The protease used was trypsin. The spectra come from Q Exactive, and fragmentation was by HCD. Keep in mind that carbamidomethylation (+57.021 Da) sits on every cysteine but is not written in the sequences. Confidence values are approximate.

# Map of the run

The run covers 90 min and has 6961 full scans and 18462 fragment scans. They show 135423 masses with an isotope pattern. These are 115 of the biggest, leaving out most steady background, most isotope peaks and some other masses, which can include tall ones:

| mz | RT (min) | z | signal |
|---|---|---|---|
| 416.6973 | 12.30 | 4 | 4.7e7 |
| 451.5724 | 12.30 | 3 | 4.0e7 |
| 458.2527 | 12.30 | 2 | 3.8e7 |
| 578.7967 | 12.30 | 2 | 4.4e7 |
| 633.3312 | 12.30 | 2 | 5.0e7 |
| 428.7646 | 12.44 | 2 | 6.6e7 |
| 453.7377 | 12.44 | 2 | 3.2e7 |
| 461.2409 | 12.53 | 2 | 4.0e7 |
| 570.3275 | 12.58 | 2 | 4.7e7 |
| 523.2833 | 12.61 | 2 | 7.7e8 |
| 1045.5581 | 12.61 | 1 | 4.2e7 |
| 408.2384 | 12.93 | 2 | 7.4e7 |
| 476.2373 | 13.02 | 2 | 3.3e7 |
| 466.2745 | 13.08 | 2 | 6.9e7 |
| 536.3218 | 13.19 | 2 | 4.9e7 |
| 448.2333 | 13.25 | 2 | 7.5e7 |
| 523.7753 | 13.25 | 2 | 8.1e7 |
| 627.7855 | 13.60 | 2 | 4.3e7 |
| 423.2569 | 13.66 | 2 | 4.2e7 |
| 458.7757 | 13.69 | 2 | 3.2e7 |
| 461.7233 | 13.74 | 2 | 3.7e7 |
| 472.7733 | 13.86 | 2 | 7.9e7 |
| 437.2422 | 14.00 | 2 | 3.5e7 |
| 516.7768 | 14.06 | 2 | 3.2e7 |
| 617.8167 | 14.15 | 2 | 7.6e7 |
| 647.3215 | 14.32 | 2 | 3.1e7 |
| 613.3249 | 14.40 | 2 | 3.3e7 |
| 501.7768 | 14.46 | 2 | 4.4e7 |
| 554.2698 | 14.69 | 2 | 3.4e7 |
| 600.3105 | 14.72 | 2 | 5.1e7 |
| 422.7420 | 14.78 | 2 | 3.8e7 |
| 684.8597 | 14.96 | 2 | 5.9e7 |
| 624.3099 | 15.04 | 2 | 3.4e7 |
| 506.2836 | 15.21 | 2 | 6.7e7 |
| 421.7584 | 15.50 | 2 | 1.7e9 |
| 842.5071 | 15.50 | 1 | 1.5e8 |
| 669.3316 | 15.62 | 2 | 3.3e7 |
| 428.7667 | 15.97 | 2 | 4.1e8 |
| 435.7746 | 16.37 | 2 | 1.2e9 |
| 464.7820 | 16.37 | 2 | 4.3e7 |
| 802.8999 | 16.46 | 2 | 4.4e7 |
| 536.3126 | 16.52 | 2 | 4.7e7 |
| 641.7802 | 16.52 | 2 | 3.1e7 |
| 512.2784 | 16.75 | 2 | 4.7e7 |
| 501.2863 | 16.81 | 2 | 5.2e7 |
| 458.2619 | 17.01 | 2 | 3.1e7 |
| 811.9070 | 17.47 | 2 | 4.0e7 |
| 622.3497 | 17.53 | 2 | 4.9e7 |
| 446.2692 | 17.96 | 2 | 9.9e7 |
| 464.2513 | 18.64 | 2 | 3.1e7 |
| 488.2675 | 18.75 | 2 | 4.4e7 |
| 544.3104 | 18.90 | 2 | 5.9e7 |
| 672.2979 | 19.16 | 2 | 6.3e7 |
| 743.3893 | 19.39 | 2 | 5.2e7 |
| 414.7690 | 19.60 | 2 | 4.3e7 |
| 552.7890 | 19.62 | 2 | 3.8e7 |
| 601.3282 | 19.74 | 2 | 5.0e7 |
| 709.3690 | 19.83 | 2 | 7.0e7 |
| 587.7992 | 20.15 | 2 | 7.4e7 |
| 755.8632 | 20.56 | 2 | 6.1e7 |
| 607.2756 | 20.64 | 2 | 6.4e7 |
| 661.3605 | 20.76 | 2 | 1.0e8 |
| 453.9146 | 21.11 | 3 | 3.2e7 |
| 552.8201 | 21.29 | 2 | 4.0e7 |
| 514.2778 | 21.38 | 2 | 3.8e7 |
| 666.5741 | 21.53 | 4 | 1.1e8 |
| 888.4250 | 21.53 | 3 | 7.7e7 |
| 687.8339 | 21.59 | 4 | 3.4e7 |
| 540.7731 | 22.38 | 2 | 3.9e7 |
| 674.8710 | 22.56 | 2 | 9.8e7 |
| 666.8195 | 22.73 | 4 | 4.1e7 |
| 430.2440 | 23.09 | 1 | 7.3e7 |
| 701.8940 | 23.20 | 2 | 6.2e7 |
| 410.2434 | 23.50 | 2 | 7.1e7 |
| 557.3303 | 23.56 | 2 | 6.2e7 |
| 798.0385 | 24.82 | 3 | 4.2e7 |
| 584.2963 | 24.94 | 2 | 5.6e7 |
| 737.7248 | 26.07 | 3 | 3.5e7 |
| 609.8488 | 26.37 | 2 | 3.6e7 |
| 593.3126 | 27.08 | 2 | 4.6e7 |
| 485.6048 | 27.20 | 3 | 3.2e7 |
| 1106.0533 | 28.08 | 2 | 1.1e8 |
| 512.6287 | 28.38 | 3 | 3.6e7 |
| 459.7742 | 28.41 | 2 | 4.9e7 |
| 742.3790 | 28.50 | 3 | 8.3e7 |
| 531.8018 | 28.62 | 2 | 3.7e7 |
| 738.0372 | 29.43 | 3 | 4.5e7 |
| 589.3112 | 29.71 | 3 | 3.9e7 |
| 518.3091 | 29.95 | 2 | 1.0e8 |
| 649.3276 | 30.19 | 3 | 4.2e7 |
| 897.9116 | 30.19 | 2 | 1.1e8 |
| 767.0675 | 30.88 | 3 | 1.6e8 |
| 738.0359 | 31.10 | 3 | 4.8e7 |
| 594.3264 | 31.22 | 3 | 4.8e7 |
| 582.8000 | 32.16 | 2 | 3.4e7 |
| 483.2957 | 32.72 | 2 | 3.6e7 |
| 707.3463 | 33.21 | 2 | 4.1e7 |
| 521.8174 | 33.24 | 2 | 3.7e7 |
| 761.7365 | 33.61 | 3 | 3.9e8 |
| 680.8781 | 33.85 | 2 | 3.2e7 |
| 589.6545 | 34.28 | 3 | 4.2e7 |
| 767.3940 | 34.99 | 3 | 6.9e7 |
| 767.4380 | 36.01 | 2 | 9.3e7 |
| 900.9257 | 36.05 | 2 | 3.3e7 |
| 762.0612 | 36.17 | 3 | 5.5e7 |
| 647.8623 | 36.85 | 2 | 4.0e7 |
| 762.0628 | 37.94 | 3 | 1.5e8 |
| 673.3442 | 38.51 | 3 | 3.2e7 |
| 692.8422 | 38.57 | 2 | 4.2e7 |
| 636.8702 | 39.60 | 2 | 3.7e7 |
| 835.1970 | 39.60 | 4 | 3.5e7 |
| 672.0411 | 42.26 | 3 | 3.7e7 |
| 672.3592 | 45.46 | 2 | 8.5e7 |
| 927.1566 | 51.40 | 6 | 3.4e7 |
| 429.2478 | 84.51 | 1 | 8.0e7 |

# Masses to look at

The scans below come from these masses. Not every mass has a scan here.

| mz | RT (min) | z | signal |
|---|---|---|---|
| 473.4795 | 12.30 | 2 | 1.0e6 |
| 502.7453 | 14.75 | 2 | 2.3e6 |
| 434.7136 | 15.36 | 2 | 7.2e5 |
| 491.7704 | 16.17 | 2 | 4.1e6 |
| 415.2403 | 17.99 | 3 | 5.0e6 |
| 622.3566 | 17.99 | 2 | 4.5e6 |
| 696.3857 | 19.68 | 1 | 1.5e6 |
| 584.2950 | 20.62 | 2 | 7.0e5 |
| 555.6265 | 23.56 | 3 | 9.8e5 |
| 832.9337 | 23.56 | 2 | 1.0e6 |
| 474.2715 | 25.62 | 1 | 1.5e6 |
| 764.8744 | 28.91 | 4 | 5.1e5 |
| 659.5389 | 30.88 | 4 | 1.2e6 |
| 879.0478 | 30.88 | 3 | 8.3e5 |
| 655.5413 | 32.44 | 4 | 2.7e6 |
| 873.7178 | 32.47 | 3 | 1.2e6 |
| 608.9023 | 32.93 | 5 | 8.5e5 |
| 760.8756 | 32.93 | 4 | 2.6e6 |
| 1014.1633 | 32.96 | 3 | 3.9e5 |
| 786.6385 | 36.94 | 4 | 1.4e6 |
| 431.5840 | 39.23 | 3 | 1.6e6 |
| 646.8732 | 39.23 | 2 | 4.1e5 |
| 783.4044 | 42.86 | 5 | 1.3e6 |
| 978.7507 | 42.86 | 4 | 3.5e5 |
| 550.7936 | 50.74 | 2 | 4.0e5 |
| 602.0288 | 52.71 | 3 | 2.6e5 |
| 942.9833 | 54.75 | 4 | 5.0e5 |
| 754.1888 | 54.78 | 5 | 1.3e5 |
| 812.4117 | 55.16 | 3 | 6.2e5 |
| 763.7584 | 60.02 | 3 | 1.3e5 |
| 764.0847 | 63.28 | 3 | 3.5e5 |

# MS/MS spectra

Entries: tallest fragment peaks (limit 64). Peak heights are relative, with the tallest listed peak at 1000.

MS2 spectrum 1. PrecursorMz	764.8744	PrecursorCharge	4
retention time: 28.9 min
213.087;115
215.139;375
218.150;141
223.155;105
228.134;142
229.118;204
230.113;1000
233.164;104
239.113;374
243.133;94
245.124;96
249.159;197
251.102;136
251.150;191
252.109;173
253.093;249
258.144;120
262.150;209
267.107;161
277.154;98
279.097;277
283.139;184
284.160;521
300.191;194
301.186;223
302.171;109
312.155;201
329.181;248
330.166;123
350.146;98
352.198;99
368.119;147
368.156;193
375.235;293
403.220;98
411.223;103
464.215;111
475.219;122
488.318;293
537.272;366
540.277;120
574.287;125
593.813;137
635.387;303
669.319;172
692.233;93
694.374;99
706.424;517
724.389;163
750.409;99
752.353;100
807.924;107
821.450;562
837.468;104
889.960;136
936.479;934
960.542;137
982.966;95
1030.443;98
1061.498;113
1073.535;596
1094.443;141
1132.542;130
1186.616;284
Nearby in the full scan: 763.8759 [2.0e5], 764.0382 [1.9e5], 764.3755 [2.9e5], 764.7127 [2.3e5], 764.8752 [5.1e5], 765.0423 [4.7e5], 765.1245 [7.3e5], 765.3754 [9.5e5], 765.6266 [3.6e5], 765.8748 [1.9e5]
ID: STLTHEM[+15.9949]YDGKYDITVLHDDAFIISR
Confidence: confident
Ion assignments: 215.139 [int TL] | 223.155 [int LH-CO] | 229.118 [int DI] | 239.113 [int TH] | 245.124 [y(2)-NH3] | 251.102 [int YD-CO] | 251.150 [int LH] | 253.093 [int HD] | 262.150 [y(2)] | 267.107 [int HE] | 279.097 [int YD] | 284.160 [b(3)-H2O] | 302.171 [b(3)] | 312.155 [int DIT-H2O] | 330.166 [int DIT] | 350.146 [int THE-H2O] | 352.198 [int LTH] | 368.119 [int HDD] | 368.156 [int THE] | 375.235 [y(3)] | 403.220 [b(4)] | 464.215 [int YDGK] | 488.318 [y(4)] | 537.272 [y(9)++] | 540.277 [b(5)] | 593.813 [y(10)++] | 635.387 [y(5)] | 669.319 [b(6)] | 706.424 [y(6)] | 750.409 [y(13)++] | 752.353 [b(7)-CH4SO] | 807.924 [y(14)++] | 821.450 [y(7)] | 936.479 [y(8)] | 1030.443 [b(9)-CH4SO] | 1073.535 [y(9)] | 1094.443 [b(9)] | 1186.616 [y(10)]

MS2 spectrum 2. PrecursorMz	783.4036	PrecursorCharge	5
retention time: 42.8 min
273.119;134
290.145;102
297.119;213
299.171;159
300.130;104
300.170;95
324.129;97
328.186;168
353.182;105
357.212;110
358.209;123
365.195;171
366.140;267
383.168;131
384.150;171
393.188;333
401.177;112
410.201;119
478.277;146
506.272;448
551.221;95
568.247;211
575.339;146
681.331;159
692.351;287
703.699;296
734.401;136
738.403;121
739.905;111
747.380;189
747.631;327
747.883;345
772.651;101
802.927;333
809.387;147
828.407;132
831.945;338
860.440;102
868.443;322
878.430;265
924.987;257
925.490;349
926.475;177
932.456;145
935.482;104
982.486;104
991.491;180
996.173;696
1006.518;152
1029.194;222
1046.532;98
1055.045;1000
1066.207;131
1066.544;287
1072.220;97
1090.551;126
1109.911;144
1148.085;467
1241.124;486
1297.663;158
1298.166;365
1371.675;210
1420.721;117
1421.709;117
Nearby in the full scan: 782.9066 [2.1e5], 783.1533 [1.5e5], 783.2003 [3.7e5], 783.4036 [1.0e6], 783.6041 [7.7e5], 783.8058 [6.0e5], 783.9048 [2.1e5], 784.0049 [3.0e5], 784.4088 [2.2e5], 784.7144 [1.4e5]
ID: GTGGQGQLQVPSAHLWWPYLMHERPAYLYSLEVK as its M+1 isotope
Confidence: fairly confident
Ion assignments: 273.119 [b(4)] | 299.171 [int GQL] | 300.130 [int GGQG] | 300.170 [int LW] | 357.212 [y(3)-H2O] | 383.168 [b(5)-H2O] | 384.150 [b(5)-NH3] | 393.188 [int PSAH] | 401.177 [b(5)] | 506.272 [int PSAHL] | 568.247 [b(7)-H2O] | 575.339 [y(5)] | 681.331 [b(8)-H2O] | 692.351 [int PSAHLW] | 703.699 [y(17)+++] | 734.401 [y(12)++] | 738.403 [y(6)] | 802.927 [y(13)++] | 809.387 [b(9)-H2O] | 868.443 [y(14)++] | 924.987 [y(15)++] | 925.490 [y(15)++ 13C] | 926.475 [b(10)] | 996.173 [y(24)+++] | 1006.518 [y(16)++] | 1029.194 [y(25)+++] | 1046.532 [y(17)-NH3++] | 1055.045 [y(17)++] | 1148.085 [y(18)++] | 1241.124 [y(19)++] | 1297.663 [y(20)++] | 1298.166 [y(20)++ 13C]

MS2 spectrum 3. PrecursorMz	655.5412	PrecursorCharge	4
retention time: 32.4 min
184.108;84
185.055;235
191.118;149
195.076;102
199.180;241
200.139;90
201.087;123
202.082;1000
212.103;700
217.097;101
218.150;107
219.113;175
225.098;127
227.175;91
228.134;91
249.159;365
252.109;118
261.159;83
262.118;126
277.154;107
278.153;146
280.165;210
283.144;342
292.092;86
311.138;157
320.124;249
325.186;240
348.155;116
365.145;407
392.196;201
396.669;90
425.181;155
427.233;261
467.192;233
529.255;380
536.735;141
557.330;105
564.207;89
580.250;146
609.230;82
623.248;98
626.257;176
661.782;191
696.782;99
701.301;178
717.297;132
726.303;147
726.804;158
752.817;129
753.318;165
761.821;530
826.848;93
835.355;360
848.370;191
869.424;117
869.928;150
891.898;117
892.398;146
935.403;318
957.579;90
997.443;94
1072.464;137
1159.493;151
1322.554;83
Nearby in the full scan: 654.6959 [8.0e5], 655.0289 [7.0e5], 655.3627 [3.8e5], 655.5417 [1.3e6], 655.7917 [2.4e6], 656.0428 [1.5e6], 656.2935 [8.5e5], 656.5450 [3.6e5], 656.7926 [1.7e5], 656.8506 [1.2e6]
ID: SNYFNPNLFAEYSHSFGDHNMK
Confidence: confident
Ion assignments: 184.108 [int NP-CO] | 185.055 [b(2)-NH3] | 191.118 [int FA-CO] | 200.139 [int NL-CO] | 201.087 [int AE] | 202.082 [b(2)] | 212.103 [int NP] | 219.113 [int FA] | 225.098 [int SH] | 228.134 [int NL] | 252.109 [int HN] | 261.159 [int LF] | 262.118 [int FN] | 278.153 [y(2)] | 283.144 [int YF-CO] | 311.138 [int YF] | 320.124 [int FGD] | 325.186 [int PNL] | 348.155 [int FAE] | 365.145 [b(3)] | 392.196 [y(3)] | 425.181 [int NYF] | 529.255 [y(4)] | 536.735 [y(9)++] | 580.250 [y(10)++] | 609.230 [b(5)-NH3] | 626.257 [b(5)] | 661.782 [y(11)++] | 701.301 [y(6)] | 717.297 [y(12)-H2O++] | 726.303 [y(12)++] | 726.804 [y(12)++ 13C] | 752.817 [y(13)-H2O++] | 753.318 [y(13)-H2O++ 13C] | 761.821 [y(13)++] | 826.848 [y(14)-NH3++] | 835.355 [y(14)++] | 848.370 [y(7)] | 891.898 [y(15)++] | 892.398 [y(15)++ 13C] | 935.403 [y(8)] | 997.443 [y(17)++] | 1072.464 [y(9)] | 1159.493 [y(10)] | 1322.554 [y(11)]

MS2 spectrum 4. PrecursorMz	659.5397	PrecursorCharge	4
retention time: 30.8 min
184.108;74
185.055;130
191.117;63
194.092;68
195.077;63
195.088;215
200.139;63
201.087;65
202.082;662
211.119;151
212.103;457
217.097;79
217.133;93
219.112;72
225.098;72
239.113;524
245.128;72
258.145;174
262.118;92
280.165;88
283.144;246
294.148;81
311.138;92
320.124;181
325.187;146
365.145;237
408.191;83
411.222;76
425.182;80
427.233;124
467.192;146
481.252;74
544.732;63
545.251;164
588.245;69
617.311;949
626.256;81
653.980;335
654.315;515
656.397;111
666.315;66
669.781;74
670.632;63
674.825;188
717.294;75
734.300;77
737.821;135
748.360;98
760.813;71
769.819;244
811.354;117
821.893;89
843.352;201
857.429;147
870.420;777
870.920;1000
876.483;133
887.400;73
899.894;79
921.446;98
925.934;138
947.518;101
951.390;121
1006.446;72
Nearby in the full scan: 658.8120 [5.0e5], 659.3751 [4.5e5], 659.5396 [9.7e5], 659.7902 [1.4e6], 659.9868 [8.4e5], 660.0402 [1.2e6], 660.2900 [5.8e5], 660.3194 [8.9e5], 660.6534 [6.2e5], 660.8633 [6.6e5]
Against scan 3, this peptide measures about 15.99 Da heavier. Shared peaks include that scan's b(2), b(3) and b(5). Shifted by that mass: that scan's y(2) to 294.148, y(3) to 408.191, y(4) to 545.251, y(6) to 717.294, y(8) to 951.390.
ID: SNYFNPNLFAEYSHSFGDHNM[+15.9949]K
Confidence: confident
Ion assignments: 185.055 [b(2)-NH3] | 202.082 [b(2)] | 294.148 [y(2)] | 320.124 [int FGD] | 325.187 [int PNL] | 365.145 [b(3)] | 408.191 [y(3)] | 425.182 [int NYF] | 467.192 [y(8)-H2O++] | 481.252 [y(4)-CH4SO] | 544.732 [y(9)++] | 545.251 [y(4)] | 588.245 [y(10)++] | 626.256 [b(5)] | 669.781 [y(11)++] | 670.632 [y(17)+++] | 717.294 [y(6)] | 734.300 [y(12)++] | 737.821 [y(13)-CH4SO++] | 760.813 [y(13)-H2O++] | 769.819 [y(13)++] | 811.354 [y(14)-CH4SO++] | 843.352 [y(14)++] | 887.400 [y(8)-CH4SO] | 899.894 [y(15)++] | 951.390 [y(8)]

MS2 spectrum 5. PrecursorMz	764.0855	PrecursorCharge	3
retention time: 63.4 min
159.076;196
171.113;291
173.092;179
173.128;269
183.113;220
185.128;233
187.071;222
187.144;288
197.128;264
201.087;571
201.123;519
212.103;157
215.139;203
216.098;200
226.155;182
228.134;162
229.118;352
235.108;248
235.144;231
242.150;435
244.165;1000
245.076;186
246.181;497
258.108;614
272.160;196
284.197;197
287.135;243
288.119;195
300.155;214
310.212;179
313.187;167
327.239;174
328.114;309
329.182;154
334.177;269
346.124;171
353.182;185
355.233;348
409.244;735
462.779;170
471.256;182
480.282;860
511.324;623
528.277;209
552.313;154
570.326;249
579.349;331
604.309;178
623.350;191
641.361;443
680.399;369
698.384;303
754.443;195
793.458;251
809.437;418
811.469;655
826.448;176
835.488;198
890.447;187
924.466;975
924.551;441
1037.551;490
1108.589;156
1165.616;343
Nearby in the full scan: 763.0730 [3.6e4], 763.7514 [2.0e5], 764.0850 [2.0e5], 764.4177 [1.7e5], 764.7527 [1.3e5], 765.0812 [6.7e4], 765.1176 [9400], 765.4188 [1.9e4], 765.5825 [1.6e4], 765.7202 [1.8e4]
ID: IGIASQALGIAEGALDETVAYVK as its M+1 isotope
Confidence: confident
Ion assignments: 159.076 [int AS] | 171.113 [b(2)] | 173.092 [int AE-CO] | 173.128 [int TV-CO] | 183.113 [int TV-H2O] | 185.128 [int IA] | 187.071 [int EG] | 201.087 [int AE] | 201.123 [int TV] | 216.098 [int SQ] | 229.118 [int LD] | 235.108 [int AY] | 242.150 [int GIA] | 245.076 [int DE] | 246.181 [y(2)] | 258.108 [int AEG] | 272.160 [int IAS] | 284.197 [b(3)] | 287.135 [int ASQ] | 300.155 [int ALD] | 313.187 [int QAL] | 327.239 [a(4)] | 328.114 [int DET-H2O] | 329.182 [int GIAS] | 334.177 [int VAY] | 346.124 [int DET] | 355.233 [b(4)] | 409.244 [y(3)] | 480.282 [y(4)] | 552.313 [b(6)-H2O] | 570.326 [b(6)] | 579.349 [y(5)] | 623.350 [b(7)-H2O] | 641.361 [b(7)] | 680.399 [y(6)] | 754.443 [b(8)] | 793.458 [b(9)-H2O] | 809.437 [y(7)] | 811.469 [b(9)] | 924.466 [y(8)] | 924.551 [b(10)] | 1037.551 [y(9)] | 1108.589 [y(10)] | 1165.616 [y(11)]

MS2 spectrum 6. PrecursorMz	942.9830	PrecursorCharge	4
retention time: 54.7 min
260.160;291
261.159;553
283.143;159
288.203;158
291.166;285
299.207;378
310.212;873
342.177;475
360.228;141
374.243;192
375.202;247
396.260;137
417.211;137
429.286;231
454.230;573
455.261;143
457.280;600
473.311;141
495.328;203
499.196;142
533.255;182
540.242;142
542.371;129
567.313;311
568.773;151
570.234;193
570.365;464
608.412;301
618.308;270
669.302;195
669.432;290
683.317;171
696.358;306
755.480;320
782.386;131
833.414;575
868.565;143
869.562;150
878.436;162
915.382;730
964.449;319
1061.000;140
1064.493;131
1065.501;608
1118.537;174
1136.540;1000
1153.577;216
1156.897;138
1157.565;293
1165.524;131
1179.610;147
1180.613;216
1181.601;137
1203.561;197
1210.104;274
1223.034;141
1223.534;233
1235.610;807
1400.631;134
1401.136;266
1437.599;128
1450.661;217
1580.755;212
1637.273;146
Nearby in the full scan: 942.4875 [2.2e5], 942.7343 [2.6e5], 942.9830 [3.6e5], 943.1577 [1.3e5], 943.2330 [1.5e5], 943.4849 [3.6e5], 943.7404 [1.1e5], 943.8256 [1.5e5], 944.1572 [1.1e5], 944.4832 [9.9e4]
ID: LGKPVIFLVNQLDSDKCDFDNIVATMHEIYGSK as its M+2 isotope
Confidence: fairly confident
Lower-ranked matches: LGKPVIFLVN[+0.9840]QLDSDKCDFDNIVATMHEIYGSK as its M+1 isotope - doubtful
Ion assignments (top candidate): 261.159 [int IF] | 291.166 [y(3)] | 299.207 [b(3)] | 310.212 [int PVI] | 342.177 [int VNQ] | 360.228 [int VIF] | 374.243 [int IFL] | 396.260 [b(4)] | 417.211 [y(7)++] | 454.230 [y(4)] | 455.261 [int LVNQ] | 457.280 [int PVIF] | 473.311 [int VIFL] | 495.328 [b(5)] | 499.196 [int TMHE] | 533.255 [y(9)++] | 567.313 [y(5)] | 568.773 [y(10)++] | 570.365 [int PVIFL] | 608.412 [b(6)] | 618.308 [y(11)++] | 669.432 [int PVIFLV] | 696.358 [y(6)] | 755.480 [b(7)] | 833.414 [y(7)] | 868.565 [b(8)] | 869.562 [b(8) 13C] | 964.449 [y(8)] | 1064.493 [y(18)++] | 1065.501 [y(9)] | 1118.537 [y(10)-H2O] | 1136.540 [y(10)] | 1156.897 [y(30)+++] | 1165.524 [y(20)++] | 1210.104 [b(21)++] | 1223.034 [y(21)++] | 1223.534 [y(21)++ 13C] | 1235.610 [y(11)] | 1400.631 [y(24)++] | 1401.136 [y(24)++ 13C]

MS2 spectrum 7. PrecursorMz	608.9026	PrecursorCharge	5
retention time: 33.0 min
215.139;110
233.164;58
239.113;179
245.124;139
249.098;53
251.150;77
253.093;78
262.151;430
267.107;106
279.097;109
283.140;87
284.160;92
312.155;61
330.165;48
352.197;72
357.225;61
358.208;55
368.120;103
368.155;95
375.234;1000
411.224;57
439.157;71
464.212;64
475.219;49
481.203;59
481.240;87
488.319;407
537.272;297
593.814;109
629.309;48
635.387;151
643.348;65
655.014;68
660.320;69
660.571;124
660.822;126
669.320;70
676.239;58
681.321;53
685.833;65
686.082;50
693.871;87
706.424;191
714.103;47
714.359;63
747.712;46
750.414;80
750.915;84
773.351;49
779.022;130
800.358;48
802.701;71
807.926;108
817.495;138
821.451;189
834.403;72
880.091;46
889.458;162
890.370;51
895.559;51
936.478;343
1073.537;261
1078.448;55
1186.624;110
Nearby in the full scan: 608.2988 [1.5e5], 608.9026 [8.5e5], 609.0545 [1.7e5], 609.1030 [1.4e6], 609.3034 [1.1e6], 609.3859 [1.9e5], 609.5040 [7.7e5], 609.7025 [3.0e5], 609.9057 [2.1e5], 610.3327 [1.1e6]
Against scan 1, the neutral mass is about 15.99 Da lighter. Recurring here: that scan's y(7), y(8), y(9), y(9)++, y(10), y(10)++, y(13)++ and y(14)++. Moved by the same mass: scan 1's b(9) to 1078.448.
ID: STLTHEMYDGKYDITVLHDDAFIISR
Confidence: confident
Ion assignments: 215.139 [int TL] | 239.113 [int TH] | 245.124 [y(2)-NH3] | 249.098 [int HE-H2O] | 251.150 [int LH] | 253.093 [int HD] | 262.151 [y(2)] | 267.107 [int HE] | 279.097 [int YD] | 284.160 [b(3)-H2O] | 312.155 [int DIT-H2O] | 330.165 [int DIT] | 352.197 [int LTH] | 357.225 [y(3)-H2O] | 358.208 [y(3)-NH3] | 368.120 [int HDD] | 368.155 [int THE] | 375.234 [y(3)] | 439.157 [int HDDA] | 464.212 [int YDGK] | 481.203 [int LHDD] | 481.240 [int LTHE] | 488.319 [y(4)] | 537.272 [y(9)++] | 593.814 [y(10)++] | 635.387 [y(5)] | 643.348 [y(11)++] | 655.014 [y(17)+++] | 669.320 [b(6)] | 693.871 [y(12)++] | 706.424 [y(6)] | 747.712 [y(19)+++] | 750.414 [y(13)++] | 750.915 [y(13)++ 13C] | 779.022 [b(20)+++] | 800.358 [b(7)] | 802.701 [b(21)+++] | 807.926 [y(14)++] | 821.451 [y(7)] | 834.403 [y(21)+++] | 880.091 [y(22)+++] | 889.458 [y(15)++] | 936.478 [y(8)] | 1073.537 [y(9)] | 1078.448 [b(9)] | 1186.624 [y(10)]

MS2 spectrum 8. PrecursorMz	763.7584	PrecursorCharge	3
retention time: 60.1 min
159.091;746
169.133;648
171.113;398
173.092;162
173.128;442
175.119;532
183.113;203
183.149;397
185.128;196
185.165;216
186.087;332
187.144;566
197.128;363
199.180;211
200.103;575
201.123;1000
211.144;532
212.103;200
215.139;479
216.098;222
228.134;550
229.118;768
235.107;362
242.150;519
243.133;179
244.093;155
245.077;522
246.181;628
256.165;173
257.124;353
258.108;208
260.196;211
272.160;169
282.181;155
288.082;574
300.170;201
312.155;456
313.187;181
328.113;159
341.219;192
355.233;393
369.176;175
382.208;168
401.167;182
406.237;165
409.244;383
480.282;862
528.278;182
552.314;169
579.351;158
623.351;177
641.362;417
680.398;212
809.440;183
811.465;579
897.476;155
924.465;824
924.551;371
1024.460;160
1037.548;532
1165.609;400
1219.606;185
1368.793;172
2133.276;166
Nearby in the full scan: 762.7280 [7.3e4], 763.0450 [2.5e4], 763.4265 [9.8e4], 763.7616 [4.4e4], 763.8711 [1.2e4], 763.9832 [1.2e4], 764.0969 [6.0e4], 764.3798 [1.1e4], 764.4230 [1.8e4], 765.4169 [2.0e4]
ID: IGIASQALGIAEGALDETVAYVK
Confidence: fairly confident
Ion assignments: 171.113 [b(2)] | 242.150 [int GIA] | 246.181 [y(2)] | 258.108 [int AEG] | 272.160 [int IAS] | 313.187 [int QAL] | 355.233 [b(4)] | 409.244 [y(3)] | 480.282 [y(4)] | 552.314 [b(6)-H2O] | 579.351 [y(5)] | 623.351 [b(7)-H2O] | 641.362 [b(7)] | 680.398 [y(6)] | 809.440 [y(7)] | 811.465 [b(9)] | 924.465 [y(8)] | 924.551 [b(10)] | 1037.548 [y(9)] | 1165.609 [y(11)]

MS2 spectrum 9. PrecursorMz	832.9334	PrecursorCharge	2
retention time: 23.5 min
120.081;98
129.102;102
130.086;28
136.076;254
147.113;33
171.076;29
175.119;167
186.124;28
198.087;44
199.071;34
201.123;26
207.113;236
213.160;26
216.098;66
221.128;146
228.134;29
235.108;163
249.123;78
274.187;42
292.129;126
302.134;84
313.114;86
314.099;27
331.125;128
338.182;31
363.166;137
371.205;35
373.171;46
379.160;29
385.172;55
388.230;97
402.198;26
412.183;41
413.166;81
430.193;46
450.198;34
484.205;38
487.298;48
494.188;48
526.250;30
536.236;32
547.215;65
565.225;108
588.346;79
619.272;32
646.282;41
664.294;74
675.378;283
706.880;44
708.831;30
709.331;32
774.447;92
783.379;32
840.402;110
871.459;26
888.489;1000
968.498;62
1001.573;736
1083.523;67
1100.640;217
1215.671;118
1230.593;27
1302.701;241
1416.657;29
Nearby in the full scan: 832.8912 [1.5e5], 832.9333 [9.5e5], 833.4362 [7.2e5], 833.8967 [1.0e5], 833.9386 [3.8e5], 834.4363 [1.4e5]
ID: AYQSDVLGGVSTVNVR
Confidence: confident
Ion assignments: 136.076 [imm Y] | 175.119 [y(1)] | 198.087 [int QS-H2O] | 201.123 [int TV] | 207.113 [a(2)] | 213.160 [int VL] | 216.098 [int QS] | 228.134 [int LGG] | 235.108 [b(2)] | 274.187 [y(2)] | 292.129 [int YQ] | 302.134 [int SDV] | 313.114 [int QSD-H2O] | 331.125 [int QSD] | 363.166 [b(3)] | 371.205 [y(3)-NH3] | 379.160 [int YQS] | 388.230 [y(3)] | 402.198 [int STVN] | 430.193 [int QSDV] | 450.198 [b(4)] | 487.298 [y(4)] | 494.188 [int YQSD] | 547.215 [b(5)-H2O] | 565.225 [b(5)] | 588.346 [y(5)] | 646.282 [b(6)-H2O] | 664.294 [b(6)] | 675.378 [y(6)] | 706.880 [y(14)-H2O++] | 774.447 [y(7)] | 871.459 [y(9)-NH3] | 888.489 [y(9)] | 1001.573 [y(10)] | 1100.640 [y(11)] | 1215.671 [y(12)] | 1302.701 [y(13)]

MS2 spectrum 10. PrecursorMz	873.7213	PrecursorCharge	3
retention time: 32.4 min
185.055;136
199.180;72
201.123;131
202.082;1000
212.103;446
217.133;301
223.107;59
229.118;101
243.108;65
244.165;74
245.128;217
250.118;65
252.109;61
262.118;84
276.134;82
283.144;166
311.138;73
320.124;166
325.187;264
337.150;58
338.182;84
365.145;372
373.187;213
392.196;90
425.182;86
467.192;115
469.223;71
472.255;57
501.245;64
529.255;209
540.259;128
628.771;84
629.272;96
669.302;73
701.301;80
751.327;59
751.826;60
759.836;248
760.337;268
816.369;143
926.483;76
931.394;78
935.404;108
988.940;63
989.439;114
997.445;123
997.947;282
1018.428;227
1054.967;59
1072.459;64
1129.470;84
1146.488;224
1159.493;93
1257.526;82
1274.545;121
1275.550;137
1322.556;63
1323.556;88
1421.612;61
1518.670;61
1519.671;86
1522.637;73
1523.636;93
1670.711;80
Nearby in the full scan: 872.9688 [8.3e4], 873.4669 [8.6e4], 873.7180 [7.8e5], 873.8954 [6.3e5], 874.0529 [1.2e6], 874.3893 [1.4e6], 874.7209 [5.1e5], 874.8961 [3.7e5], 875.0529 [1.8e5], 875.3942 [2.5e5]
Same neutral mass as scan 3, at another charge and at about the same time. The peaks in common include that scan's y(3), y(4), y(6), y(8), y(9), y(10), y(11) and y(17)++.
ID: SNYFNPNLFAEYSHSFGDHNMK
Confidence: confident
Ion assignments: 185.055 [b(2)-NH3] | 202.082 [b(2)] | 320.124 [int FGD] | 325.187 [int PNL] | 337.150 [a(3)] | 365.145 [b(3)] | 392.196 [y(3)] | 425.182 [int NYF] | 472.255 [int PNLF] | 529.255 [y(4)] | 701.301 [y(6)] | 935.404 [y(8)] | 988.940 [y(17)-NH3++] | 989.439 [y(17)-NH3++ 13C] | 997.445 [y(17)++] | 997.947 [y(17)++ 13C] | 1072.459 [y(9)] | 1159.493 [y(10)] | 1322.556 [y(11)] | 1323.556 [y(11) 13C] | 1522.637 [y(13)] | 1523.636 [y(13) 13C]

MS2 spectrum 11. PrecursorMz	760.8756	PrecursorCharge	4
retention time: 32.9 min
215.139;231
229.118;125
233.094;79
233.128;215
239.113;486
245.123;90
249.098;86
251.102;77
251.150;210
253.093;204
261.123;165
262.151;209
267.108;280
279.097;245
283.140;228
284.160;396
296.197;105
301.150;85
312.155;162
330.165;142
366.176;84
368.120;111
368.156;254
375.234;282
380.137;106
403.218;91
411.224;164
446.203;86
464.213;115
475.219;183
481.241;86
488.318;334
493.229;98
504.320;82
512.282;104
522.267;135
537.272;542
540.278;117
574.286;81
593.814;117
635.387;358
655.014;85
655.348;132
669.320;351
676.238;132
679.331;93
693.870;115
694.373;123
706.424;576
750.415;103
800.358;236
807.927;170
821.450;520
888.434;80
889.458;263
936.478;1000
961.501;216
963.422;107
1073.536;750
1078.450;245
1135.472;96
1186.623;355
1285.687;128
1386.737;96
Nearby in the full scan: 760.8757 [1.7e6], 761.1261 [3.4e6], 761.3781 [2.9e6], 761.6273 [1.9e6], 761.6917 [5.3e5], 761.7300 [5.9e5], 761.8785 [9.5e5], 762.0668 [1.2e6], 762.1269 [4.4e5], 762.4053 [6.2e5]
The same neutral mass as scan 7, at another charge and at about the same time. Shared peaks include scan 7's y(9)++, y(10), y(10)++, y(12)++, y(13)++, y(14)++, y(15)++ and y(17)+++.
ID: STLTHEMYDGKYDITVLHDDAFIISR
Confidence: confident
Ion assignments: 215.139 [int TL] | 229.118 [int DI] | 239.113 [int TH] | 245.123 [y(2)-NH3] | 249.098 [int HE-H2O] | 251.102 [int YD-CO] | 251.150 [int LH] | 253.093 [int HD] | 262.151 [y(2)] | 267.108 [int HE] | 279.097 [int YD] | 284.160 [b(3)-H2O] | 301.150 [int DGK] | 312.155 [int DIT-H2O] | 330.165 [int DIT] | 366.176 [int LHD] | 368.120 [int HDD] | 368.156 [int THE] | 375.234 [y(3)] | 403.218 [b(4)] | 464.213 [int YDGK] | 481.241 [int LTHE] | 488.318 [y(4)] | 493.229 [int YDIT] | 512.282 [a(5)] | 522.267 [b(5)-H2O] | 537.272 [y(9)++] | 540.278 [b(5)] | 593.814 [y(10)++] | 635.387 [y(5)] | 655.014 [y(17)+++] | 655.348 [y(17)+++ 13C] | 669.320 [b(6)] | 693.870 [y(12)++] | 694.373 [y(12)++ 13C] | 706.424 [y(6)] | 750.415 [y(13)++] | 800.358 [b(7)] | 807.927 [y(14)++] | 821.450 [y(7)] | 889.458 [y(15)++] | 936.478 [y(8)] | 963.422 [b(8)] | 1073.536 [y(9)] | 1078.450 [b(9)] | 1135.472 [b(10)] | 1186.623 [y(10)] | 1285.687 [y(11)] | 1386.737 [y(12)]

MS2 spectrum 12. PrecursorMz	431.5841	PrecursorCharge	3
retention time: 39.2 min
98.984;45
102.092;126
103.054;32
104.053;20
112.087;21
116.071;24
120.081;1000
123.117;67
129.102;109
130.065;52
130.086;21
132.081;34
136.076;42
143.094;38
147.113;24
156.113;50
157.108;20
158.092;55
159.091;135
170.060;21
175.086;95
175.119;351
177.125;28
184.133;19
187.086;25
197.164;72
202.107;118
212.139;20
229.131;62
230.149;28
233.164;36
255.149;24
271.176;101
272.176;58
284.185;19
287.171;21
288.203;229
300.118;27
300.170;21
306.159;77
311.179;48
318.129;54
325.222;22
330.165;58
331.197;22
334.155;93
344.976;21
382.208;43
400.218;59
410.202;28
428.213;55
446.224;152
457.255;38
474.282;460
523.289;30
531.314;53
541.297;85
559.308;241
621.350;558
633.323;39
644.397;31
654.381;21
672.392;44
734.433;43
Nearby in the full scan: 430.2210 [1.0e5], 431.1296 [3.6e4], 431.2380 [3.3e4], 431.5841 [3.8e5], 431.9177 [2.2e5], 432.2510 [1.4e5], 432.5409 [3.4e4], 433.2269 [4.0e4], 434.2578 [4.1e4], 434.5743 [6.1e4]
ID: KTTDLLFWLR
Confidence: confident
Ion assignments: 112.087 [imm R-NH3] | 120.081 [imm F] | 157.108 [y(1)-H2O] | 158.092 [y(1)-NH3] | 159.091 [imm W] | 175.119 [y(1)] | 212.139 [b(2)-H2O] | 229.131 [y(3)-NH3++] | 230.149 [b(2)] | 271.176 [y(2)-NH3] | 272.176 [int WL-CO] | 288.203 [y(2)] | 300.118 [int TTD-H2O] | 300.170 [int WL] | 306.159 [int FW-CO] | 311.179 [y(4)++] | 318.129 [int TTD] | 330.165 [int TDL] | 331.197 [b(3)] | 334.155 [int FW] | 428.213 [b(4)-H2O] | 446.224 [b(4)] | 457.255 [y(3)-NH3] | 474.282 [y(3)] | 523.289 [y(8)-H2O++] | 531.314 [a(5)] | 541.297 [b(5)-H2O] | 559.308 [b(5)] | 621.350 [y(4)] | 644.397 [a(6)] | 654.381 [b(6)-H2O] | 672.392 [b(6)] | 734.433 [y(5)]

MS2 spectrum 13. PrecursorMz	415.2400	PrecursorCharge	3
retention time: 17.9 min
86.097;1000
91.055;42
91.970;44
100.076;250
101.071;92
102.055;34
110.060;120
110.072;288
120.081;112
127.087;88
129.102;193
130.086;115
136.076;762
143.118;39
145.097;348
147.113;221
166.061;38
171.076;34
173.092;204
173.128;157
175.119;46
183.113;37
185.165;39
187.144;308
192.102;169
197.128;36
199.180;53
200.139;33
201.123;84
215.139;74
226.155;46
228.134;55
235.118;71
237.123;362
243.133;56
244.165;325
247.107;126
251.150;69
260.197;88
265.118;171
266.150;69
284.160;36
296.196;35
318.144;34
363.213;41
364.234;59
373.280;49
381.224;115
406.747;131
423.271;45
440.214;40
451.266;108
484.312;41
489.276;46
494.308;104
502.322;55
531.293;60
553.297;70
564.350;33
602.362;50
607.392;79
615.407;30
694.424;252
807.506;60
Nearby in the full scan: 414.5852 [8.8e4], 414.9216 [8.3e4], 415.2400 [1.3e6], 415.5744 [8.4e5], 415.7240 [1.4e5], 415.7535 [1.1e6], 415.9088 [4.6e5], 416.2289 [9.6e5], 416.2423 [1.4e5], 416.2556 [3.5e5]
ID: ATYTISIIHPK
Confidence: confident
Ion assignments: 86.097 [imm L/I] | 110.072 [imm H] | 129.102 [y(1)-H2O] | 130.086 [y(1)-NH3] | 136.076 [imm Y] | 145.097 [a(2)] | 147.113 [y(1)] | 173.092 [b(2)] | 173.128 [int IS-CO] | 183.113 [int IS-H2O] | 187.144 [int TI-CO] | 197.128 [int TI-H2O] | 201.123 [int IS] | 215.139 [int TI] | 226.155 [y(2)-H2O] | 235.118 [int HP] | 237.123 [int TY-CO] | 244.165 [y(2)] | 247.107 [int TY-H2O] | 251.150 [int IH] | 265.118 [int TY] | 318.144 [b(3)-H2O] | 363.213 [y(3)-H2O] | 364.234 [int IIH] | 381.224 [y(3)] | 451.266 [int SIIH] | 494.308 [y(4)] | 607.392 [y(5)] | 694.424 [y(6)] | 807.506 [y(7)]

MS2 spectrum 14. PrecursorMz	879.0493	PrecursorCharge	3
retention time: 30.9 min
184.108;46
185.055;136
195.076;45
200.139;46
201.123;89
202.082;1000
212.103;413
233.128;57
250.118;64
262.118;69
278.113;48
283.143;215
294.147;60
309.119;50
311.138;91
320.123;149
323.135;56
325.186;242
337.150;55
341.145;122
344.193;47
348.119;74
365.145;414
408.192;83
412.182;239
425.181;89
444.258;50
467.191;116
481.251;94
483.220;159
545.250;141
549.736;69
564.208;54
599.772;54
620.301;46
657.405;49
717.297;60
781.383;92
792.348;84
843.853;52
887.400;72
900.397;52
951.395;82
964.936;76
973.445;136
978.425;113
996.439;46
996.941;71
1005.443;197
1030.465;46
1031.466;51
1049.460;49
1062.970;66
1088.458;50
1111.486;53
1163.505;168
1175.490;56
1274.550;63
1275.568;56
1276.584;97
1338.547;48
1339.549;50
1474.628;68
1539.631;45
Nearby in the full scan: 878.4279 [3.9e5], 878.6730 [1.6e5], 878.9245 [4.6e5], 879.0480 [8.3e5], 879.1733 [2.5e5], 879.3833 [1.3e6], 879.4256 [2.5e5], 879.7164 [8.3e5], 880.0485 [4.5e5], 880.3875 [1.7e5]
The same neutral mass as scan 4, at another charge and at about the same time. Shared peaks include that scan's b(2), b(3), y(2), y(3), y(4), y(6) and y(8).
ID: SNYFNPNLFAEYSHSFGDHNM[+15.9949]K
Confidence: confident
Ion assignments: 185.055 [b(2)-NH3] | 202.082 [b(2)] | 294.147 [y(2)] | 320.123 [int FGD] | 325.186 [int PNL] | 337.150 [a(3)] | 344.193 [y(3)-CH4SO] | 348.119 [b(3)-NH3] | 365.145 [b(3)] | 408.192 [y(3)] | 425.181 [int NYF] | 481.251 [y(4)-CH4SO] | 545.250 [y(4)] | 717.297 [y(6)] | 887.400 [y(8)-CH4SO] | 951.395 [y(8)] | 973.445 [y(17)-CH4SO++] | 996.439 [y(17)-H2O++] | 996.941 [y(17)-H2O++ 13C] | 1005.443 [y(17)++] | 1088.458 [y(9)] | 1111.486 [y(10)-CH4SO] | 1175.490 [y(10)] | 1274.550 [y(21)++] | 1338.547 [y(11)] | 1339.549 [y(11) 13C] | 1474.628 [y(13)-CH4SO]

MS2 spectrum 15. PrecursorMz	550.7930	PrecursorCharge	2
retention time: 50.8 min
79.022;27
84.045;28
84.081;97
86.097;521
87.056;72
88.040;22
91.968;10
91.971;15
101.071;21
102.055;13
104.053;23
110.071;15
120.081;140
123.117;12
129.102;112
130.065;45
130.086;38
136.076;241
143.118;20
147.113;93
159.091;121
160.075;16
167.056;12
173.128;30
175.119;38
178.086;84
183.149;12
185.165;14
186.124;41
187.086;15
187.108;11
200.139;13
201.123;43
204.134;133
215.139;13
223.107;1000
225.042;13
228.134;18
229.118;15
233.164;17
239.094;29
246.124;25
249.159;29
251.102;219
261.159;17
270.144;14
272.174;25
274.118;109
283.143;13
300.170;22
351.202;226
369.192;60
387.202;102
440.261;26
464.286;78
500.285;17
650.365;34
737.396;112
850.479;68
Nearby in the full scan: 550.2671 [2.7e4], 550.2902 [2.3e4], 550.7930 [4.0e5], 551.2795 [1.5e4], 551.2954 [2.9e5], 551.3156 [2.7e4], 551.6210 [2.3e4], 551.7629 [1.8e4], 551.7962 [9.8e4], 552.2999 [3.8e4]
ID: SYLSWLFGK
Confidence: confident
Ion assignments: 84.081 [imm K-NH3] | 86.097 [imm L/I] | 120.081 [imm F] | 129.102 [y(1)-H2O] | 130.086 [y(1)-NH3] | 136.076 [imm Y] | 147.113 [y(1)] | 159.091 [imm W] | 173.128 [int LS-CO] | 186.124 [y(2)-H2O] | 187.108 [y(2)-NH3] | 201.123 [int LS] | 204.134 [y(2)] | 223.107 [a(2)] | 233.164 [int LF-CO] | 246.124 [int SW-CO] | 251.102 [b(2)] | 261.159 [int LF] | 272.174 [int WL-CO] | 274.118 [int SW] | 300.170 [int WL] | 351.202 [y(3)] | 369.192 [int LSW-H2O] | 387.202 [int LSW] | 464.286 [y(4)] | 500.285 [int LSWL] | 650.365 [y(5)] | 737.396 [y(6)] | 850.479 [y(7)]

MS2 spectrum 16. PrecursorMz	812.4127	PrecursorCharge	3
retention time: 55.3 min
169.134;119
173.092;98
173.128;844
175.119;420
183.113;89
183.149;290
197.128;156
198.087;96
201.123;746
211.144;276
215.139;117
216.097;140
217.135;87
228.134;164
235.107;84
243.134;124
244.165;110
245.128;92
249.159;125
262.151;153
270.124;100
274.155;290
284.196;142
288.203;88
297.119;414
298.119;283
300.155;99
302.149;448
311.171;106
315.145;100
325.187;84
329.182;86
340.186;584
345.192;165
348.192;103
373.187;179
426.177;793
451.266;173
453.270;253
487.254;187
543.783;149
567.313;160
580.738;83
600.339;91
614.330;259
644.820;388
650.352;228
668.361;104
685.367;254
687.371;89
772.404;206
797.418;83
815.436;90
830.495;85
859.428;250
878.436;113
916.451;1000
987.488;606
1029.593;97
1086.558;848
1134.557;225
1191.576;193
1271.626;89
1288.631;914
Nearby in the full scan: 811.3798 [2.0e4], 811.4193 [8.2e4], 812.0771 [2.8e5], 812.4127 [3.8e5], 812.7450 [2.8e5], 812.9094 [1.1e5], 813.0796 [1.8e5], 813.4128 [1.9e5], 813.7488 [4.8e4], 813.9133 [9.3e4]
ID: TVFPLELNTMPGFAGSSAYYLR as its M+1 isotope
Confidence: fairly confident
Ion assignments: 173.128 [a(2)] | 175.119 [y(1)] | 183.113 [b(2)-H2O] | 183.149 [int PL-CO] | 198.087 [int NT-H2O] | 201.123 [b(2)] | 211.144 [int PL] | 215.139 [int LE-CO] | 216.097 [int NT] | 217.135 [int FP-CO] | 228.134 [int LN] | 235.107 [int AY] | 243.134 [int LE] | 245.128 [int FP] | 288.203 [y(2)] | 302.149 [int PGF] | 311.171 [int LNT-H2O] | 329.182 [int LNT] | 340.186 [int PLE] | 348.192 [b(3)] | 373.187 [int PGFA] | 451.266 [y(3)] | 453.270 [int PLEL] | 487.254 [int FPLE] | 567.313 [int PLELN] | 614.330 [y(4)] | 644.820 [y(12)++] | 668.361 [int PLELNT] | 685.367 [y(5)] | 687.371 [b(6)] | 772.404 [y(6)] | 859.428 [y(7)] | 916.451 [y(8)] | 987.488 [y(9)] | 1134.557 [y(10)] | 1191.576 [y(11)] | 1288.631 [y(12)]

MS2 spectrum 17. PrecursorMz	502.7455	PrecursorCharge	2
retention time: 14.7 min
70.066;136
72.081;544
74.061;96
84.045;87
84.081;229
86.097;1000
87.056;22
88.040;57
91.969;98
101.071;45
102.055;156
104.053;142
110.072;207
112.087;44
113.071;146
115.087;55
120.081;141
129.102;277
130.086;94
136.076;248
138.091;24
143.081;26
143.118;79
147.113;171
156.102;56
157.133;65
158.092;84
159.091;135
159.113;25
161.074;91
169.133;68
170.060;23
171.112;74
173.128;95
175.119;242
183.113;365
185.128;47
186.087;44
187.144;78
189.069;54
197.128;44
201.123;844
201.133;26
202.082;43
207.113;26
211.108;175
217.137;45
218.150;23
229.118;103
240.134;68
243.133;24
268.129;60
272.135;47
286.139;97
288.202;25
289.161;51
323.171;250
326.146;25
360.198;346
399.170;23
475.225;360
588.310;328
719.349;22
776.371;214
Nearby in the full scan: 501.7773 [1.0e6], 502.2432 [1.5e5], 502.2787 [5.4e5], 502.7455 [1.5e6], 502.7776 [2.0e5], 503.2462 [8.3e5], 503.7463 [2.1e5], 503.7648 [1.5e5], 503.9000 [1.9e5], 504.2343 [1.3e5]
ID: EVGMLDANR
Confidence: confident
Ion assignments: 72.081 [imm V] | 84.045 [imm E-H2O] | 86.097 [imm L/I] | 87.056 [imm N] | 88.040 [imm D] | 102.055 [a(1)] | 104.053 [imm M] | 112.087 [imm R-NH3] | 158.092 [y(1)-NH3] | 161.074 [int GM-CO] | 175.119 [y(1)] | 186.087 [int AN] | 189.069 [int GM] | 201.123 [a(2)] | 211.108 [b(2)-H2O] | 229.118 [b(2)] | 268.129 [b(3)-H2O] | 272.135 [y(2)-NH3] | 286.139 [b(3)] | 289.161 [y(2)] | 360.198 [y(3)] | 399.170 [b(4)-H2O] | 475.225 [y(4)] | 588.310 [y(5)] | 719.349 [y(6)] | 776.371 [y(7)]

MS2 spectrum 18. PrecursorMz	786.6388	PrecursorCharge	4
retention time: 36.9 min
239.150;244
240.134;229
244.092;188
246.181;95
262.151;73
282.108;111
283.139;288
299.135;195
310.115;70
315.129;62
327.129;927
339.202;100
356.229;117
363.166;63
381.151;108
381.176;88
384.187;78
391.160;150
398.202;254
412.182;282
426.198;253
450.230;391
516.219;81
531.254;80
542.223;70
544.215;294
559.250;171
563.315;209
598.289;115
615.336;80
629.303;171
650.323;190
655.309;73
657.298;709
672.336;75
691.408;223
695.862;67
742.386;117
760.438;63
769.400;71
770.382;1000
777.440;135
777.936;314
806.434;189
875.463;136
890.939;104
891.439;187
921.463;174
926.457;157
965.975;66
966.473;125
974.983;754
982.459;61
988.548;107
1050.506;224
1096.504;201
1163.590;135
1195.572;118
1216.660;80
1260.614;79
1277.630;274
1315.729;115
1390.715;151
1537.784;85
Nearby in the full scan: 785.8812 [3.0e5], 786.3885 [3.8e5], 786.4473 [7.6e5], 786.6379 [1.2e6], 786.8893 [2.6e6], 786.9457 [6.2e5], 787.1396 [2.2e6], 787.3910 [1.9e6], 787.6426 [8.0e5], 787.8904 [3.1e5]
ID: AHGDYILPDNVPANEFLNLEDDKISTSR
Confidence: confident
Ion assignments: 244.092 [int NE] | 262.151 [y(2)] | 283.139 [int PAN] | 310.115 [int HGD] | 315.129 [int ANE] | 327.129 [int PDN] | 381.151 [b(4)] | 391.160 [int NEF] | 412.182 [int PANE] | 426.198 [int PDNV] | 450.230 [y(4)] | 516.219 [a(5)] | 544.215 [b(5)] | 559.250 [int PANEF] | 563.315 [y(5)] | 598.289 [b(11)++] | 629.303 [a(6)] | 650.323 [y(17)+++] | 657.298 [b(6)] | 672.336 [int PANEFL] | 691.408 [y(6)] | 695.862 [y(12)++] | 742.386 [a(7)] | 769.400 [y(13)++] | 770.382 [b(7)] | 806.434 [y(7)] | 890.939 [y(15)++] | 891.439 [y(15)++ 13C] | 921.463 [y(8)] | 926.457 [y(16)++] | 965.975 [y(17)-H2O++] | 966.473 [y(17)-NH3++] | 974.983 [y(17)++] | 982.459 [b(9)] | 1050.506 [y(9)] | 1096.504 [b(10)] | 1163.590 [y(10)] | 1195.572 [b(11)] | 1260.614 [y(11)-NH3] | 1277.630 [y(11)] | 1390.715 [y(12)] | 1537.784 [y(13)]

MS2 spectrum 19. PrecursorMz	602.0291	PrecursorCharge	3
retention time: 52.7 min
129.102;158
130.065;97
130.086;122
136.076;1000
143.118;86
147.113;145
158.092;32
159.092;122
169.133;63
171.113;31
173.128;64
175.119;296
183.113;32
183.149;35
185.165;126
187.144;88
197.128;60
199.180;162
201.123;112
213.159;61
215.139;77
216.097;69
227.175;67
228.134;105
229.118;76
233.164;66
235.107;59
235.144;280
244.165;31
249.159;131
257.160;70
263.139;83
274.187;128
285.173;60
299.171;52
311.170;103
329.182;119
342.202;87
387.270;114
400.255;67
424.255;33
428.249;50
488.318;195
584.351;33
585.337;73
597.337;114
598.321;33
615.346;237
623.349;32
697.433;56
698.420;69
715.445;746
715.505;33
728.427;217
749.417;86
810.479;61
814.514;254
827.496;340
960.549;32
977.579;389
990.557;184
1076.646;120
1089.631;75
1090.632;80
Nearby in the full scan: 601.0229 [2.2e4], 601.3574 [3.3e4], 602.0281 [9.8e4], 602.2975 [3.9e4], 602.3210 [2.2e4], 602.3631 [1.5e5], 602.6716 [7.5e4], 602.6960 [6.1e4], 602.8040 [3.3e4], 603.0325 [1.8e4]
ID: KSALNTLVYVLNTIVR
Confidence: confident
Ion assignments: 136.076 [imm Y] | 158.092 [y(1)-NH3] | 175.119 [y(1)] | 185.165 [int LV-CO] | 187.144 [int TL-CO] | 197.128 [int TL-H2O] | 213.159 [int LV] | 215.139 [int TL] | 216.097 [int NT] | 228.134 [int LN] | 235.144 [int VY-CO] | 257.160 [y(2)-NH3] | 263.139 [int VY] | 274.187 [y(2)] | 299.171 [b(6)-H2O++] | 311.170 [int LNT-H2O] | 329.182 [int LNT] | 387.270 [y(3)] | 400.255 [b(4)] | 428.249 [int NTLV] | 488.318 [y(4)] | 584.351 [y(5)-H2O] | 585.337 [y(5)-NH3] | 597.337 [b(6)-H2O] | 598.321 [b(6)-NH3] | 615.346 [b(6)] | 697.433 [y(6)-H2O] | 698.420 [y(6)-NH3] | 715.445 [y(6)] | 728.427 [b(7)] | 810.479 [b(8)-NH3] | 814.514 [y(7)] | 827.496 [b(8)] | 960.549 [y(8)-NH3] | 977.579 [y(8)] | 990.557 [b(9)] | 1076.646 [y(9)] | 1089.631 [b(10)] | 1090.632 [b(10) 13C]

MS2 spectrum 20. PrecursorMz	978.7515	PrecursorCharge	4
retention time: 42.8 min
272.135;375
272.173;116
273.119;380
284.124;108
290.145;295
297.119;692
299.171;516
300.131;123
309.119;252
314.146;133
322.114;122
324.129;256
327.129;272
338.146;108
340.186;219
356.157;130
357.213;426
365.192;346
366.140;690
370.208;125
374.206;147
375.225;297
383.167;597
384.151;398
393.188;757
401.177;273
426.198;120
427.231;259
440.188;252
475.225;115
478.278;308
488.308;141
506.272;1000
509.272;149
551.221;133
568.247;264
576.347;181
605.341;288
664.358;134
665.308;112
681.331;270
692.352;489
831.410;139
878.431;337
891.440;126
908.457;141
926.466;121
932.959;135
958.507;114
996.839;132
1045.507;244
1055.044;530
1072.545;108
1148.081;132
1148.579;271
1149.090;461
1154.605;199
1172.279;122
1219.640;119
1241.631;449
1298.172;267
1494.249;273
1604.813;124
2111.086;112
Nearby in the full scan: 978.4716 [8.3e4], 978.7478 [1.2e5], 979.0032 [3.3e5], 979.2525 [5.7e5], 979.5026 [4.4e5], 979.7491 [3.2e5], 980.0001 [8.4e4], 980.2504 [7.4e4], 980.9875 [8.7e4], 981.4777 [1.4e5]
ID: GTGGQGQLQVPSAHLWWPYLMHERPAYLYSLEVK
Confidence: tentative
Ion assignments: 273.119 [b(4)] | 299.171 [int GQL] | 300.131 [int GGQG] | 314.146 [int QGQ] | 357.213 [y(3)-H2O] | 370.208 [int QLQ] | 374.206 [int PYL] | 375.225 [y(3)] | 383.167 [b(5)-H2O] | 384.151 [b(5)-NH3] | 393.188 [int PSAH] | 401.177 [b(5)] | 427.231 [int QGQL] | 440.188 [b(6)-H2O] | 488.308 [y(4)] | 506.272 [int PSAHL] | 568.247 [b(7)-H2O] | 681.331 [b(8)-H2O] | 692.352 [int PSAHLW] | 908.457 [b(10)-H2O] | 926.466 [b(10)] | 1055.044 [y(17)++] | 1148.081 [y(18)++] | 1148.579 [y(18)++ 13C] | 1149.090 [y(18)++ 13C2]

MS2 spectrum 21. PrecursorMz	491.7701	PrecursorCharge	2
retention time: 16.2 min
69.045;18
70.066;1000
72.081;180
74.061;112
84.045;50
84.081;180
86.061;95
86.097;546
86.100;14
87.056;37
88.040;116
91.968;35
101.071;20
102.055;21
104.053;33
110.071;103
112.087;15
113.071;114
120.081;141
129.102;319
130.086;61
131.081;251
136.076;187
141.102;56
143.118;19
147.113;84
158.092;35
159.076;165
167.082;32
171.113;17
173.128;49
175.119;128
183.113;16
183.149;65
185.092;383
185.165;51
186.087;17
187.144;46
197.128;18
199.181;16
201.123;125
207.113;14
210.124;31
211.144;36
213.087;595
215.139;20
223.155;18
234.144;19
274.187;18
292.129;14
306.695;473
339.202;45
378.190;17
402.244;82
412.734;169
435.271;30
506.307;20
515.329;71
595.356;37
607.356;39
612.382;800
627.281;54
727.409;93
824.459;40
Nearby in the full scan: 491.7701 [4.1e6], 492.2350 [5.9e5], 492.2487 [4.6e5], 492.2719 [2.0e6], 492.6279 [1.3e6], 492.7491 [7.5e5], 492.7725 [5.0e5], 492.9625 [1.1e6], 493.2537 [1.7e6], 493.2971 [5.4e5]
ID: GTPDPLQVR
Confidence: confident
Ion assignments: 70.066 [imm P] | 72.081 [imm V] | 74.061 [imm T] | 84.045 [imm Q-NH3] | 86.097 [imm L/I] | 88.040 [imm D] | 101.071 [imm Q] | 112.087 [imm R-NH3] | 131.081 [a(2)] | 158.092 [y(1)-NH3] | 159.076 [b(2)] | 175.119 [y(1)] | 183.149 [int PL-CO] | 185.092 [int PD-CO] | 211.144 [int PL] | 213.087 [int PD] | 274.187 [y(2)] | 306.695 [y(5)++] | 339.202 [int PLQ] | 402.244 [y(3)] | 412.734 [y(7)++] | 515.329 [y(4)] | 595.356 [y(5)-NH3] | 612.382 [y(5)] | 727.409 [y(6)] | 824.459 [y(7)]

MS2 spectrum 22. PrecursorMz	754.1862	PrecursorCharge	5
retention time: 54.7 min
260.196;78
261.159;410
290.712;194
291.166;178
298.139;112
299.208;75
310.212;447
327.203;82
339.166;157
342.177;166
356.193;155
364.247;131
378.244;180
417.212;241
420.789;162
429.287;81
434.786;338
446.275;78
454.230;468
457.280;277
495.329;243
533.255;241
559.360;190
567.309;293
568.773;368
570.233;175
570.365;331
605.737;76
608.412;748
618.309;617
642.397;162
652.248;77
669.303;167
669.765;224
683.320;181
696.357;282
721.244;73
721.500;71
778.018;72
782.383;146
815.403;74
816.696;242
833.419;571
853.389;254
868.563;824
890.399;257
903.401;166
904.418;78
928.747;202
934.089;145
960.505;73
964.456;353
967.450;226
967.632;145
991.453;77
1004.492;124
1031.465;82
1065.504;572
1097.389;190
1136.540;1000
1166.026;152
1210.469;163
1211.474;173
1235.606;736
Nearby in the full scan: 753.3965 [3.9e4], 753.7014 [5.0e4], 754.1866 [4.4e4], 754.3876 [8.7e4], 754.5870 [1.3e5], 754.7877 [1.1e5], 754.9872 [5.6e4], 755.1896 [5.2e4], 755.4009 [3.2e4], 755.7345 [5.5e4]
ID: LGKPVIFLVNQLDSDKCDFDNIVATMHEIYGSK
Confidence: confident
Ion assignments: 261.159 [int IF] | 291.166 [y(3)] | 299.208 [b(3)] | 310.212 [int PVI] | 327.203 [int LVN] | 342.177 [int VNQ] | 356.193 [int NQL] | 378.244 [b(7)++] | 417.212 [y(7)++] | 434.786 [b(8)++] | 454.230 [y(4)] | 457.280 [int PVIF] | 495.329 [b(5)] | 533.255 [y(9)++] | 567.309 [y(5)] | 568.773 [y(10)++] | 570.365 [int PVIFL] | 608.412 [b(6)] | 618.309 [y(11)++] | 696.357 [y(6)] | 815.403 [y(7)-H2O] | 833.419 [y(7)] | 853.389 [y(22)+++] | 868.563 [b(8)] | 934.089 [y(24)+++] | 964.456 [y(8)] | 967.632 [b(9)] | 1065.504 [y(9)] | 1136.540 [y(10)] | 1235.606 [y(11)]

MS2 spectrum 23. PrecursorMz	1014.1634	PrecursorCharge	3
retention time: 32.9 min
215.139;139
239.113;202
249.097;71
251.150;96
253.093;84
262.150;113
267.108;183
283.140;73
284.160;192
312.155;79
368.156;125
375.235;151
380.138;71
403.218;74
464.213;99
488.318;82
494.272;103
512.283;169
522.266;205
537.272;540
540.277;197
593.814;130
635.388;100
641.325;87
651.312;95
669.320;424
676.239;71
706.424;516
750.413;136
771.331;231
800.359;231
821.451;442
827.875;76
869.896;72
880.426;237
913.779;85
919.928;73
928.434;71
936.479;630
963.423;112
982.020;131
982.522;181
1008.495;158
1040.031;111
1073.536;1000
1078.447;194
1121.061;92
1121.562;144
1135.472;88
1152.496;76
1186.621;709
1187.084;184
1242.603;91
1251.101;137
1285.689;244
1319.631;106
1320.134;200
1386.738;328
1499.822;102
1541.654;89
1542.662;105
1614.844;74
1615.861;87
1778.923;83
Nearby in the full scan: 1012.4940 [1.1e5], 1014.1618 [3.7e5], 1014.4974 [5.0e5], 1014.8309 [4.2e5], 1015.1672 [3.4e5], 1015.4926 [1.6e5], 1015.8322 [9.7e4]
The same neutral mass as scan 11, in a different charge state and at about the same time. Recurring here: that scan's y(8), y(9), y(9)++, y(10), y(10)++, y(11), y(12) and y(13)++.
ID: STLTHEMYDGKYDITVLHDDAFIISR
Confidence: confident
Ion assignments: 215.139 [int TL] | 239.113 [int TH] | 249.097 [int HE-H2O] | 251.150 [int LH] | 253.093 [int HD] | 262.150 [y(2)] | 267.108 [int HE] | 284.160 [b(3)-H2O] | 368.156 [int THE] | 375.235 [y(3)] | 403.218 [b(4)] | 464.213 [int YDGK] | 488.318 [y(4)] | 512.283 [a(5)] | 522.266 [b(5)-H2O] | 537.272 [y(9)++] | 540.277 [b(5)] | 593.814 [y(10)++] | 635.388 [y(5)] | 641.325 [a(6)] | 651.312 [b(6)-H2O] | 669.320 [b(6)] | 706.424 [y(6)] | 750.413 [y(13)++] | 771.331 [b(13)++] | 800.359 [b(7)] | 821.451 [y(7)] | 827.875 [b(14)++] | 913.779 [y(23)+++] | 936.479 [y(8)] | 963.423 [b(8)] | 982.020 [y(17)++] | 982.522 [y(17)++ 13C] | 1008.495 [precursor-NH3+++] | 1073.536 [y(9)] | 1078.447 [b(9)] | 1121.061 [y(19)++] | 1121.562 [y(19)++ 13C] | 1135.472 [b(10)] | 1186.621 [y(10)] | 1251.101 [y(21)++] | 1285.689 [y(11)] | 1319.631 [y(22)++] | 1320.134 [y(22)++ 13C] | 1386.738 [y(12)] | 1499.822 [y(13)] | 1541.654 [b(13)] | 1542.662 [b(13) 13C] | 1614.844 [y(14)] | 1615.861 [y(14) 13C]

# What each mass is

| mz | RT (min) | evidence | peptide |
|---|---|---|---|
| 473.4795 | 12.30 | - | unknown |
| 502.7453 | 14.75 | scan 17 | EVGMLDANR |
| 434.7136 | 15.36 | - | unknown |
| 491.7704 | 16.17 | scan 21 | GTPDPLQVR |
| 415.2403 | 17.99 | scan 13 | ATYTISIIHPK |
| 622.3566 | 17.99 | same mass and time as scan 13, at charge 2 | ATYTISIIHPK |
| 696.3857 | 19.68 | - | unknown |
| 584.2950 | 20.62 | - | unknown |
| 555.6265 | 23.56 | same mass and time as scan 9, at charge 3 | AYQSDVLGGVSTVNVR |
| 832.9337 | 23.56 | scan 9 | AYQSDVLGGVSTVNVR |
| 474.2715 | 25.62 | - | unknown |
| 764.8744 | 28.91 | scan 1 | STLTHEM[+15.9949]YDGKYDITVLHDDAFIISR |
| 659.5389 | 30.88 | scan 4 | SNYFNPNLFAEYSHSFGDHNM[+15.9949]K |
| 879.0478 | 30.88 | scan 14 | SNYFNPNLFAEYSHSFGDHNM[+15.9949]K |
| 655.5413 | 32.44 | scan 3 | SNYFNPNLFAEYSHSFGDHNMK |
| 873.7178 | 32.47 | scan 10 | SNYFNPNLFAEYSHSFGDHNMK |
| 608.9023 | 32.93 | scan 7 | STLTHEMYDGKYDITVLHDDAFIISR |
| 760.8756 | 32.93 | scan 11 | STLTHEMYDGKYDITVLHDDAFIISR |
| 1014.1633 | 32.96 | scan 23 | STLTHEMYDGKYDITVLHDDAFIISR |
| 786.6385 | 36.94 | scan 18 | AHGDYILPDNVPANEFLNLEDDKISTSR |
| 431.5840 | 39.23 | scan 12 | KTTDLLFWLR |
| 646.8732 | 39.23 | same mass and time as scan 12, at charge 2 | KTTDLLFWLR |
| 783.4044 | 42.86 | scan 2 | GTGGQGQLQVPSAHLWWPYLMHERPAYLYSLEVK as its M+1 isotope |
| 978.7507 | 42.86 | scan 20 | GTGGQGQLQVPSAHLWWPYLMHERPAYLYSLEVK (uncertain) |
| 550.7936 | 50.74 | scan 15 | SYLSWLFGK |
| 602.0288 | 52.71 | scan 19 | KSALNTLVYVLNTIVR |
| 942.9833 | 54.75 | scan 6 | LGKPVIFLVNQLDSDKCDFDNIVATMHEIYGSK as its M+2 isotope |
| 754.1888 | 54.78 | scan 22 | LGKPVIFLVNQLDSDKCDFDNIVATMHEIYGSK |
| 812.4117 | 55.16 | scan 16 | TVFPLELNTMPGFAGSSAYYLR as its M+1 isotope |
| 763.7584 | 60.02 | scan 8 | IGIASQALGIAEGALDETVAYVK |
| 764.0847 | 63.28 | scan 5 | IGIASQALGIAEGALDETVAYVK as its M+1 isotope |